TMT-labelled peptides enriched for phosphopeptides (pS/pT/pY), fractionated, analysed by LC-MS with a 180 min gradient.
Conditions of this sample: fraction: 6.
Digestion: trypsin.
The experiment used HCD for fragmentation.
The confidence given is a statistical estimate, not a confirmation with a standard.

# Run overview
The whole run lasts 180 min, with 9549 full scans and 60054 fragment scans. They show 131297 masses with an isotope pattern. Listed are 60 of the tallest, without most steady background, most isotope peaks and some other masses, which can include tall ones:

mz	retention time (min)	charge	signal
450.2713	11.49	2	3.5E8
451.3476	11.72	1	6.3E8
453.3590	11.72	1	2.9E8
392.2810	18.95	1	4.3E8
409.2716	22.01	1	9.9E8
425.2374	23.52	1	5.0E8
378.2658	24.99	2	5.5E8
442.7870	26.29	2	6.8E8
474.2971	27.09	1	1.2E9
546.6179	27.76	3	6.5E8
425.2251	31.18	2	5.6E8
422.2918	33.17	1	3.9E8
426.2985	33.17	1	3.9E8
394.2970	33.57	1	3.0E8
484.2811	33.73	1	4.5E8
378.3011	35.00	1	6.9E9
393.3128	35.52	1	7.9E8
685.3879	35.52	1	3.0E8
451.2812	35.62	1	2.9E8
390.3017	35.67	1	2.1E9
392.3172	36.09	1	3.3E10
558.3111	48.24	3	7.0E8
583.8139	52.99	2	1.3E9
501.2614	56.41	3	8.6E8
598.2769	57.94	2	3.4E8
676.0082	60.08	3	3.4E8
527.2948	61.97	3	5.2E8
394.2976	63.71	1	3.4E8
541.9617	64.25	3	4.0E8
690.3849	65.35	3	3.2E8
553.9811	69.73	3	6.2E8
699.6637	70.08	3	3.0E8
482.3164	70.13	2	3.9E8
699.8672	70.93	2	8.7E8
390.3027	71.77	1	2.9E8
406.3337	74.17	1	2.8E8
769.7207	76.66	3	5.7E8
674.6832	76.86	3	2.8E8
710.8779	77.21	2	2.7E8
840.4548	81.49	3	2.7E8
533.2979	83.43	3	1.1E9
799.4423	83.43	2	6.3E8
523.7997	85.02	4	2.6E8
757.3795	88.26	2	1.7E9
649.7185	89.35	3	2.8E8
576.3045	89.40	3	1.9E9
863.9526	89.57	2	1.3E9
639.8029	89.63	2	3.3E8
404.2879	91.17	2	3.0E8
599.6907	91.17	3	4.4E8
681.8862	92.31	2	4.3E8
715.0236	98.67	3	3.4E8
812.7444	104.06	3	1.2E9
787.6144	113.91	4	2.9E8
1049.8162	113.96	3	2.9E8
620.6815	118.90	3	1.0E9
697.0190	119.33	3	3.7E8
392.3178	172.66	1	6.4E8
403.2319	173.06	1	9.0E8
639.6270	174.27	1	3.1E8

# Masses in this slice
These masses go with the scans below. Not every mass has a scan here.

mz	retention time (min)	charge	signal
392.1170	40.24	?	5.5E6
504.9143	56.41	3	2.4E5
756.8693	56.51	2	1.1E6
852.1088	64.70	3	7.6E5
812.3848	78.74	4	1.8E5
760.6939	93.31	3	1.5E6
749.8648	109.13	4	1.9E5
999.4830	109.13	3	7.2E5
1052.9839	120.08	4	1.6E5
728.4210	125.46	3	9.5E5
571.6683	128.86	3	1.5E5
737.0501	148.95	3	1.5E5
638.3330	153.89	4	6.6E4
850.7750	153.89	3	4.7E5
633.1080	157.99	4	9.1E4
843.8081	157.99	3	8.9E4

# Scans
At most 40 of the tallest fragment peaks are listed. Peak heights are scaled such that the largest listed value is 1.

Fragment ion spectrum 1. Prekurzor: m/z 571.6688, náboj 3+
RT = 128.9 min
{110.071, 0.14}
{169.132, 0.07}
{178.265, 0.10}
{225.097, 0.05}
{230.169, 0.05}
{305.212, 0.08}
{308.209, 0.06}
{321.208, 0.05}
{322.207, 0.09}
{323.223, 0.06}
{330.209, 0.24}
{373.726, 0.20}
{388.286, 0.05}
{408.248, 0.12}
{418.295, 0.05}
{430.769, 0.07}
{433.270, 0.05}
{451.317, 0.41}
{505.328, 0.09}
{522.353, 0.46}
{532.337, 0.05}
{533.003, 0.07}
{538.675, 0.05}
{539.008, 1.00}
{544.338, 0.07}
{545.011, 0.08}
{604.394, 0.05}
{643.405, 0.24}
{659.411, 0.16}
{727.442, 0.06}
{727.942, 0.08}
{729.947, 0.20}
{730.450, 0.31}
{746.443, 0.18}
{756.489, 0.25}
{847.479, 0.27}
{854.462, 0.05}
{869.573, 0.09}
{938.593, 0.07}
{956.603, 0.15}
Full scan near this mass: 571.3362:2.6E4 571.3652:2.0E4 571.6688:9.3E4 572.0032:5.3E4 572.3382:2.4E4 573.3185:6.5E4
Best candidate: (tmtpro)-GLS(ph)VLLSHAK(tmtpro), 99%
Identified fragments: 110.071 -> imm. H; 225.097 -> internal-SH; 305.212 -> intact tag; 330.209 -> y3++; 373.726 -> y4++; 451.317 -> y1; 505.328 -> y2-NH3; 522.353 -> y2; 539.008 -> precursor-H3PO4+++; 544.338 -> b3-H3PO4; 643.405 -> b4-H3PO4; 659.411 -> y3; 746.443 -> y4; 756.489 -> b5-H3PO4; 854.462 -> b5; 869.573 -> b6-H3PO4; 956.603 -> b7-H3PO4

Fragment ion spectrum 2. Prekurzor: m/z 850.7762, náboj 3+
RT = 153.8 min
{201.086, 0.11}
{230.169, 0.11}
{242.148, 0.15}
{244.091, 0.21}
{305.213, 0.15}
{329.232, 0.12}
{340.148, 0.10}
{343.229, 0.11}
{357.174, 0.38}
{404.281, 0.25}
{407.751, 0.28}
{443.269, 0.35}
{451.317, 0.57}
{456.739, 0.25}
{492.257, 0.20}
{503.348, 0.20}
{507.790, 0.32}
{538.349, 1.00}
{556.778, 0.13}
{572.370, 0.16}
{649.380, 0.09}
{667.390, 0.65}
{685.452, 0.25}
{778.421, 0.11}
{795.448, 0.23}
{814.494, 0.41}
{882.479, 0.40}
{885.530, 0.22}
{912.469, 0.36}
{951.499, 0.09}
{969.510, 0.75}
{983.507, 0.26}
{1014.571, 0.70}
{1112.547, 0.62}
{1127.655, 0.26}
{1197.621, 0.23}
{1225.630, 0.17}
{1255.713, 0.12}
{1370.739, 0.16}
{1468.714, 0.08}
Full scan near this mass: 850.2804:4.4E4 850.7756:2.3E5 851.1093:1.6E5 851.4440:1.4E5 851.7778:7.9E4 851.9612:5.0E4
Best candidate: (tmtpro)-VVS(ph)LEAELQDISSQESK(tmtpro), 99%
Identified fragments: 201.086 -> internal-EA; 242.148 -> internal-LQ; 244.091 -> internal-QD; 305.213 -> intact tag; 357.174 -> internal-LQD; 404.281 -> b1; 451.317 -> y1; 503.348 -> b2; 538.349 -> y2; 572.370 -> b3-H3PO4; 649.380 -> y3-H2O; 667.390 -> y3; 685.452 -> b4-H3PO4; 778.421 -> y4-NH3; 795.448 -> y4; 814.494 -> b5-H3PO4; 882.479 -> y5; 885.530 -> b6-H3PO4; 912.469 -> b5; 951.499 -> y6-H2O; 969.510 -> y6; 983.507 -> b6; 1014.571 -> b7-H3PO4; 1112.547 -> b7; 1127.655 -> b8-H3PO4; 1197.621 -> y8; 1225.630 -> b8; 1255.713 -> b9-H3PO4; 1370.739 -> b10-H3PO4; 1468.714 -> b10

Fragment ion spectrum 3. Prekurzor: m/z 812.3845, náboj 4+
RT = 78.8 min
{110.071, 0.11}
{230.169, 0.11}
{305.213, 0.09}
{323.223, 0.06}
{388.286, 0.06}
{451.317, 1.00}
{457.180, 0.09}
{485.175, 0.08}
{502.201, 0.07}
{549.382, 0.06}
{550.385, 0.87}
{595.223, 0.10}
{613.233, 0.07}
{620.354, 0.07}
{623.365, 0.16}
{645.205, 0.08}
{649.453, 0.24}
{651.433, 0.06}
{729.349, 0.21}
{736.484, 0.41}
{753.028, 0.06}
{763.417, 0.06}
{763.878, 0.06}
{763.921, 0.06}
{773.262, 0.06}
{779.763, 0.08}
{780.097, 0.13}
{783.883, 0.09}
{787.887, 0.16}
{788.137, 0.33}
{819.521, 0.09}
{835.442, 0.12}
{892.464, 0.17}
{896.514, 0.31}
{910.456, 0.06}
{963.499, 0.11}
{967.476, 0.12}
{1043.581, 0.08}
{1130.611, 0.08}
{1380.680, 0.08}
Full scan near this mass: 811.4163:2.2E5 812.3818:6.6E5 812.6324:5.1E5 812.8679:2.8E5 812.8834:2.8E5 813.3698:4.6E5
Best candidate: (tmtpro)-SLDGAEFS(ph)RPASVSENHDAGPDGDK(tmtpro), 30%; or (tmtpro)-SLDGAEFSRPASVS(ph)ENHDAGPDGDK(tmtpro), 25%; or (tmtpro)-SLDGAEFSRPAS(ph)VSENHDAGPDGDK(tmtpro), 20%
The fragments leave the site open.
Identified fragments, assuming the first: 110.071 -> imm. H; 305.213 -> intact tag; 451.317 -> y1; 620.354 -> b3; 623.365 -> y3; 787.887 -> precursor-H3PO4++++; 788.137 -> precursor-H3PO4++++ iso1; 835.442 -> y5; 892.464 -> y6; 910.456 -> b15-H3PO4++; 963.499 -> y7; 967.476 -> b16-H3PO4++

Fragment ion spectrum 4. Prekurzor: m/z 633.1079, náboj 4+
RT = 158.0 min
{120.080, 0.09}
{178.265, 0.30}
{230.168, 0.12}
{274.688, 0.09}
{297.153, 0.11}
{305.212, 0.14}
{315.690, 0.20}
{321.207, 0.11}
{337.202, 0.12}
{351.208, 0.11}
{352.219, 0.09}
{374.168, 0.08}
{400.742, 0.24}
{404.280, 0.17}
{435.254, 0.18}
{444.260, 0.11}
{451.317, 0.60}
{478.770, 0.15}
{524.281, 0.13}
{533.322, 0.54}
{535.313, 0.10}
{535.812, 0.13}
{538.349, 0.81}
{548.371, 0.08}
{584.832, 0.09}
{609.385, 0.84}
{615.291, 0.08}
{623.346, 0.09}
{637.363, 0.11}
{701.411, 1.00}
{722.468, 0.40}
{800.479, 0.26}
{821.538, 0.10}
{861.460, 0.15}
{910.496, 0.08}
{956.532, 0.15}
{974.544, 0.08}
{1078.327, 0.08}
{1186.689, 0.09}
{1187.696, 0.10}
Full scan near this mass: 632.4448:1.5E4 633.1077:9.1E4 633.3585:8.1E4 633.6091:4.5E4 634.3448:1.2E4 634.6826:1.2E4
Best candidate: (tmtpro)-VEPAVS(ph)SIVNSIQVLASK(tmtpro), 40%; or (tmtpro)-VEPAVSSIVNS(ph)IQVLASK(tmtpro), 30%; or (tmtpro)-VEPAVSS(ph)IVNSIQVLASK(tmtpro), 25%
The fragments leave the site open.
Identified fragments, assuming the first: 305.212 -> intact tag; 404.280 -> b1; 451.317 -> y1; 533.322 -> b2; 538.349 -> y2; 609.385 -> y3; 701.411 -> b4; 722.468 -> y4; 800.479 -> b5; 821.538 -> y5; 956.532 -> b7-H3PO4

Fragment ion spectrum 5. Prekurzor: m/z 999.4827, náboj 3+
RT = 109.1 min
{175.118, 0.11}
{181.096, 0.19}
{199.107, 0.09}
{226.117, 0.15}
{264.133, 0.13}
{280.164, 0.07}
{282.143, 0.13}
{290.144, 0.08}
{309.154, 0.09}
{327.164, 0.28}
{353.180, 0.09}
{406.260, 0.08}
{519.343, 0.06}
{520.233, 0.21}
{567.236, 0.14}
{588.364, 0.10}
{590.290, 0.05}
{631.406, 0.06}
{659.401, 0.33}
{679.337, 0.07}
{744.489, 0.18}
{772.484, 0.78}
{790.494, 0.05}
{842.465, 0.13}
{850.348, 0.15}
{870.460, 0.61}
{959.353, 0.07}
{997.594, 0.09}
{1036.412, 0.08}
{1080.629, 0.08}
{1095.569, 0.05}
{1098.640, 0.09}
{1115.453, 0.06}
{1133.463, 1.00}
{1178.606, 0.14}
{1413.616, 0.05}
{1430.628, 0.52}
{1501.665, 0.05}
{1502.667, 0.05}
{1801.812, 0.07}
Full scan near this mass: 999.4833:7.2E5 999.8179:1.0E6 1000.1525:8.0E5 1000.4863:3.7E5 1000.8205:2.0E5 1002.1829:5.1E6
Best candidate: (tmtpro)-TLS(ph)ALPQTPTTAPTVPGEGSADTEDR, 98%
Identified fragments: 175.118 -> y1; 181.096 -> internal-TP-H2O; 199.107 -> internal-TP; 226.117 -> internal-PQ; 290.144 -> y2; 309.154 -> internal-PQT-H2O; 327.164 -> internal-PQT; 406.260 -> b1; 519.343 -> b2; 520.233 -> y4; 567.236 -> y11++; 588.364 -> b3-H3PO4; 659.401 -> b4-H3PO4; 772.484 -> b5-H3PO4; 842.465 -> a5; 850.348 -> y8; 870.460 -> b5; 997.594 -> b7-H3PO4; 1036.412 -> y10; 1095.569 -> b7; 1098.640 -> b8-H3PO4; 1115.453 -> y11-H2O; 1133.463 -> y11; 1178.606 -> b8-H2O; 1413.616 -> y14-NH3; 1430.628 -> y14; 1501.665 -> y15; 1502.667 -> y15 iso1

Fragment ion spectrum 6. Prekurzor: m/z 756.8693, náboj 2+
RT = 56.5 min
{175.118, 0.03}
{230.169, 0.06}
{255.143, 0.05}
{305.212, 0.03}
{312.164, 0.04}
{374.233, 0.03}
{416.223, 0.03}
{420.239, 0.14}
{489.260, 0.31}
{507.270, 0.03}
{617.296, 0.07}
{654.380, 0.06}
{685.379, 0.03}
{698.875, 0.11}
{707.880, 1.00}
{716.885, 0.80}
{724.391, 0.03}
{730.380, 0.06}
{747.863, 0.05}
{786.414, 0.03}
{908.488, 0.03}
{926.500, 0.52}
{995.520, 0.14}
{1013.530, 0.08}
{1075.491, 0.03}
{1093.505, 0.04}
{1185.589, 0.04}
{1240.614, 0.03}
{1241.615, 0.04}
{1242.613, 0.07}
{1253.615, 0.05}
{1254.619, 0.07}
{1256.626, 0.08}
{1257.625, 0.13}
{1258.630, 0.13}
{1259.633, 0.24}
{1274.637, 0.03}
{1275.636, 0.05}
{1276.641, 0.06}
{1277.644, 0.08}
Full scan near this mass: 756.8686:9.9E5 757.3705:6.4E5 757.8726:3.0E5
Best candidate: (tmtpro)-DS(ph)PVLSNSGPR, 98%
Identified fragments: 175.118 -> y1; 255.143 -> y2-NH3; 305.212 -> intact tag; 312.164 -> y3-NH3; 416.223 -> y4; 420.239 -> b1; 489.260 -> b2-H3PO4; 617.296 -> y6; 685.379 -> b4-H3PO4; 707.880 -> precursor-H3PO4++; 730.380 -> y7; 747.863 -> precursor-H2O++; 908.488 -> y9-H2O; 926.500 -> y9; 995.520 -> y10-H3PO4; 1075.491 -> y10-H2O; 1093.505 -> y10

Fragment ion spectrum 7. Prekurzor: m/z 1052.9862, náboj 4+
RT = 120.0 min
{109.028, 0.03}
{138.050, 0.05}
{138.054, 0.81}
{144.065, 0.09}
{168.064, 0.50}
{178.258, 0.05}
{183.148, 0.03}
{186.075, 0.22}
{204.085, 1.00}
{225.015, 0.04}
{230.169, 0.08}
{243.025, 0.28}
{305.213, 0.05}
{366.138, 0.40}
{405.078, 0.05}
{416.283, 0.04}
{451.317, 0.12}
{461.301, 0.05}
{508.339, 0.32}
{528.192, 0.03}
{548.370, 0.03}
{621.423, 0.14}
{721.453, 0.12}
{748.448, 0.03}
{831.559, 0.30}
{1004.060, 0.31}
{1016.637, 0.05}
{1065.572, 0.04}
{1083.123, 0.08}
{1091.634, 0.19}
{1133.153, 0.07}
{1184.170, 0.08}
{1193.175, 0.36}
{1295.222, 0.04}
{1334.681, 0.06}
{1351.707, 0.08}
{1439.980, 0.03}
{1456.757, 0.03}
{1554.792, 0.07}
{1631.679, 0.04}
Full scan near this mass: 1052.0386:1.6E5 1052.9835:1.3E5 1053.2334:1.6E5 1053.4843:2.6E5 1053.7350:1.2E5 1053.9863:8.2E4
Best candidate: (tmtpro)-GVFITNETGQPLIGK(tmtpro), glycosylated (about 2027 Da of glycan, composition uncertain), 90%
Identified fragments: 138.054 -> HexNAc fragment; 144.065 -> HexNAc fragment; 168.064 -> HexNAc-2H2O; 186.075 -> HexNAc-H2O; 204.085 -> HexNAc; 305.213 -> intact tag; 366.138 -> HexHexNAc; 416.283 -> y5++; 451.317 -> y1; 461.301 -> b2; 508.339 -> y2; 528.192 -> Hex2HexNAc; 621.423 -> y3; 721.453 -> b4; 831.559 -> y5; 1016.637 -> y7; 1091.634 -> Y0++; 1193.175 -> Y1++; 1334.681 -> b10-NH3; 1351.707 -> b10; 1456.757 -> Y4++

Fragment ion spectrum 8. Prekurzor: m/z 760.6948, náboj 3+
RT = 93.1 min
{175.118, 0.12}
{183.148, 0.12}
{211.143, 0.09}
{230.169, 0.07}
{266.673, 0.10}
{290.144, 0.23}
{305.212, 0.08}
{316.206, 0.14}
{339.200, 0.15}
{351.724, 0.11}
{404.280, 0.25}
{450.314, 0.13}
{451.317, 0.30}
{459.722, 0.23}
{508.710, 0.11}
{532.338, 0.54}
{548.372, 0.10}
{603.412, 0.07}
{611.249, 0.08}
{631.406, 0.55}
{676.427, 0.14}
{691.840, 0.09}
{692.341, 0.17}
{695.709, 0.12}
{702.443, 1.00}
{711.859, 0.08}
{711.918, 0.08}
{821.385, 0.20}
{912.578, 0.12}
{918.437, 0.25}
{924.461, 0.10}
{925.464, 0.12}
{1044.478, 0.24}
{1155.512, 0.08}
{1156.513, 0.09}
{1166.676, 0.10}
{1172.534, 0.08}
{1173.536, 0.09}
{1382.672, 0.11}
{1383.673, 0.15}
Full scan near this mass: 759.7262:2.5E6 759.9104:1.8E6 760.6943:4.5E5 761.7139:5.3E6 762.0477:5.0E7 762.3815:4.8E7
Best candidate: (tmtpro)-VQVAPLQGS(ph)PPLS(ph)HDDR, 98%
Identified fragments: 175.118 -> y1; 183.148 -> internal-PL-CO; 211.143 -> internal-PL; 290.144 -> y2; 305.212 -> intact tag; 339.200 -> internal-PLQ; 404.280 -> b1; 459.722 -> y8-H3PO4++; 508.710 -> y8++; 532.338 -> b2; 603.412 -> a3; 611.249 -> y5-H3PO4; 631.406 -> b3; 702.443 -> b4; 821.385 -> y7-H3PO4; 912.578 -> b6; 918.437 -> y8-H3PO4; 1044.478 -> b16-H2O++; 1166.676 -> b9-H3PO4

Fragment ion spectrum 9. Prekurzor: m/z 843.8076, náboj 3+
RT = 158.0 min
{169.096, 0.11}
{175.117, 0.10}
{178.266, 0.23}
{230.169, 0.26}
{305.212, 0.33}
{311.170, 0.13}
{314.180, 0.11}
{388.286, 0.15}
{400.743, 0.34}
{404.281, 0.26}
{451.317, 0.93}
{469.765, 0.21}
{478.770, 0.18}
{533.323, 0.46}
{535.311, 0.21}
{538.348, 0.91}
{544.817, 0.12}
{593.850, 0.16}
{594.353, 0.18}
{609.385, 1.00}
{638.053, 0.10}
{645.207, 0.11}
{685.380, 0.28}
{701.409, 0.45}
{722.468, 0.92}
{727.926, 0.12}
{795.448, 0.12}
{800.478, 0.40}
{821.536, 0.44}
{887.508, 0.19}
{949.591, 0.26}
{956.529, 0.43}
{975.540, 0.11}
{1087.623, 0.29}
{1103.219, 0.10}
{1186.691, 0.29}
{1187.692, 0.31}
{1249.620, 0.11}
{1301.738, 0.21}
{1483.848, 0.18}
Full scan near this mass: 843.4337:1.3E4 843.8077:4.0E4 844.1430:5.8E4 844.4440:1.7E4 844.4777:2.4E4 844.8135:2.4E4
Best candidate: (tmtpro)-VEPAVSSIVNS(ph)IQVLASK(tmtpro), 90%; or (tmtpro)-VEPAVSS(ph)IVNSIQVLASK(tmtpro), 5%
The fragments leave the site open.
Identified fragments, assuming the first: 169.096 -> internal-PA; 305.212 -> intact tag; 404.281 -> b1; 451.317 -> y1; 533.323 -> b2; 538.348 -> y2; 609.385 -> y3; 701.409 -> b4; 722.468 -> y4; 800.478 -> b5; 821.536 -> y5; 887.508 -> b6; 949.591 -> y6; 956.529 -> b7-H2O; 1087.623 -> b8; 1186.691 -> b9; 1187.692 -> b9 iso1

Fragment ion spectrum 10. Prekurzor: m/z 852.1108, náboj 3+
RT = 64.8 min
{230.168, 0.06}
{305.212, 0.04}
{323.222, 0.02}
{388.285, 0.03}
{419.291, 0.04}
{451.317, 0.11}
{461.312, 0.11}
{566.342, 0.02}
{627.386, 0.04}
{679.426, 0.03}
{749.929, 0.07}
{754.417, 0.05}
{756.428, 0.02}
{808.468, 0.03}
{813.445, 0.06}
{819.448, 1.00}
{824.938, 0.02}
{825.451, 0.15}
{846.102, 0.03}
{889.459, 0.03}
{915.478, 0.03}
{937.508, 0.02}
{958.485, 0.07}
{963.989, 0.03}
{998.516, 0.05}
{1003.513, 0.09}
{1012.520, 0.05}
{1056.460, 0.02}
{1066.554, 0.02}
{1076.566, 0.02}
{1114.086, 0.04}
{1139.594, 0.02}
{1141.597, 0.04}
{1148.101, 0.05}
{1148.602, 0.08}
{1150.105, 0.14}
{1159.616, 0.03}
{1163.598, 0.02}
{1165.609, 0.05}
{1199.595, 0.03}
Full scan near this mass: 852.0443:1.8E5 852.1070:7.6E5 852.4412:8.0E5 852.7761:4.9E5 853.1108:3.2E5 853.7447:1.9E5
Best candidate: (tmtpro)-RPS(ph)ESDK(tmtpro)EEELDK(tmtpro), 95%
Identified fragments: 305.212 -> intact tag; 451.317 -> y1; 461.312 -> b1; 566.342 -> y2; 627.386 -> b3-H3PO4; 679.426 -> y3; 749.929 -> y7++; 756.428 -> b4-H3PO4; 808.468 -> y4; 819.448 -> precursor-H3PO4+++; 824.938 -> b9-H3PO4++; 846.102 -> precursor-H2O+++; 889.459 -> b10-H3PO4++; 915.478 -> y10++; 937.508 -> y5; 958.485 -> b6-H3PO4; 998.516 -> y12-H3PO4++; 1003.513 -> b12-H3PO4++; 1056.460 -> b6; 1066.554 -> y6

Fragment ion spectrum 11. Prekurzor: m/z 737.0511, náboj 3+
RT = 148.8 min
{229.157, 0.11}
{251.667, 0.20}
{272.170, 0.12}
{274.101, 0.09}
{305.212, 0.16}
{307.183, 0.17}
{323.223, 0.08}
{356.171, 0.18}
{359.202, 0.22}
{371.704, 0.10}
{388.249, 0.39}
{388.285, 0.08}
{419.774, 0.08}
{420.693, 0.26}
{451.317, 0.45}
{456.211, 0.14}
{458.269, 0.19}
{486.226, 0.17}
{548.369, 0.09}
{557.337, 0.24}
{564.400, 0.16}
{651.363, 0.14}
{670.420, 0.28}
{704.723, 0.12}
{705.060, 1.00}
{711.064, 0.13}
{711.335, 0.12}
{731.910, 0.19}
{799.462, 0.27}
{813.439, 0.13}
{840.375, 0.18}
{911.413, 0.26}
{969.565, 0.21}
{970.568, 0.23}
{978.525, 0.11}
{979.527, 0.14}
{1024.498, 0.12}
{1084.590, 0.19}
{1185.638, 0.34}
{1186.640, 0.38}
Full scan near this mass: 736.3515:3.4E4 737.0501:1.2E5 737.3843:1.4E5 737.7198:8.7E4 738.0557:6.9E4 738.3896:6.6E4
Best candidate: (tmtpro)-T(ph)PQEAITDGLEIVVSPR, 99%
Identified fragments: 272.170 -> y2; 274.101 -> internal-TDG; 305.212 -> intact tag; 359.202 -> y3; 458.269 -> y4; 486.226 -> b1; 557.337 -> y5; 670.420 -> y6; 711.335 -> b3; 799.462 -> y7; 813.439 -> b5-H3PO4; 840.375 -> b4; 911.413 -> b5; 969.565 -> y9; 970.568 -> y9 iso1; 1024.498 -> b6; 1084.590 -> y10; 1185.638 -> y11; 1186.640 -> y11 iso1

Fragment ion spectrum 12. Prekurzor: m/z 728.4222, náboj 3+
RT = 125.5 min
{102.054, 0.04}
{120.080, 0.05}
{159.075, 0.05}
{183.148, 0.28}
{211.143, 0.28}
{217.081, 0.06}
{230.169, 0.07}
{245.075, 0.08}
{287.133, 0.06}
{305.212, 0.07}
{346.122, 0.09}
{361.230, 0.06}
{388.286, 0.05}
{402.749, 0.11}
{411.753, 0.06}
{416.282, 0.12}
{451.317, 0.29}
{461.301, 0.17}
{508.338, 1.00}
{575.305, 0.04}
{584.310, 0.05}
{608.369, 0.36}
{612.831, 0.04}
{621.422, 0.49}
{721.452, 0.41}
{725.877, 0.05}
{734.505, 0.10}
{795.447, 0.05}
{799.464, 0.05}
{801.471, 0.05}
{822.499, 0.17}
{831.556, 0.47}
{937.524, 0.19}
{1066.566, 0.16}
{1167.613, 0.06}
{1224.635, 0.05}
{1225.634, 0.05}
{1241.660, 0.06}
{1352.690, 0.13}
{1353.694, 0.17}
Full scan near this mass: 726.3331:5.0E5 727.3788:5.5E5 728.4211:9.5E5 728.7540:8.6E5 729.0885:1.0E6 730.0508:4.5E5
Best candidate: (tmtpro)-GVFITN(deam)ETGQPLIGK(tmtpro), 99%
Identified fragments: 102.054 -> imm. E; 120.080 -> imm. F; 159.075 -> internal-TG; 183.148 -> internal-PL-CO; 211.143 -> internal-PL; 217.081 -> internal-TN(deam); 245.075 -> internal-N(deam)E; 287.133 -> internal-TGQ; 305.212 -> intact tag; 346.122 -> internal-TN(deam)E; 416.282 -> y5++; 451.317 -> y1; 461.301 -> b2; 508.338 -> y2; 608.369 -> b3; 621.422 -> y3; 721.452 -> b4; 734.505 -> y4; 822.499 -> b5; 831.556 -> y5; 937.524 -> b6; 1066.566 -> b7; 1167.613 -> b8; 1224.635 -> b9; 1225.634 -> b9 iso1; 1352.690 -> b10; 1353.694 -> b10 iso1

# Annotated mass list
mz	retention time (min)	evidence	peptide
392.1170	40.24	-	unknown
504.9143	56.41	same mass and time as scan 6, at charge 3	(tmtpro)-DS(ph)PVLSNSGPR
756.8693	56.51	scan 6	(tmtpro)-DS(ph)PVLSNSGPR
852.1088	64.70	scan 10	(tmtpro)-RPS(ph)ESDK(tmtpro)EEELDK(tmtpro)
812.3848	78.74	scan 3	(tmtpro)-SLDGAEFS(ph)RPASVSENHDAGPDGDK(tmtpro) (only a guess)
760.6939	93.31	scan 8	(tmtpro)-VQVAPLQGS(ph)PPLS(ph)HDDR
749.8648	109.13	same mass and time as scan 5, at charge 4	(tmtpro)-TLS(ph)ALPQTPTTAPTVPGEGSADTEDR
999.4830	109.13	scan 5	(tmtpro)-TLS(ph)ALPQTPTTAPTVPGEGSADTEDR
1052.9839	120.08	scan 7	(tmtpro)-GVFITNETGQPLIGK(tmtpro) plus an N-glycan near 2027 Da; its composition is open
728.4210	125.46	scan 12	(tmtpro)-GVFITN(deam)ETGQPLIGK(tmtpro)
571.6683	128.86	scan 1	(tmtpro)-GLS(ph)VLLSHAK(tmtpro)
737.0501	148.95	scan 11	(tmtpro)-T(ph)PQEAITDGLEIVVSPR
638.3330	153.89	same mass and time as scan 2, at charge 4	(tmtpro)-VVS(ph)LEAELQDISSQESK(tmtpro)
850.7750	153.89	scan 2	(tmtpro)-VVS(ph)LEAELQDISSQESK(tmtpro)
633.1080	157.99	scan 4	(tmtpro)-VEPAVS(ph)SIVNSIQVLASK(tmtpro) (site uncertain)
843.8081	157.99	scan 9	(tmtpro)-VEPAVSSIVNS(ph)IQVLASK(tmtpro) (site uncertain)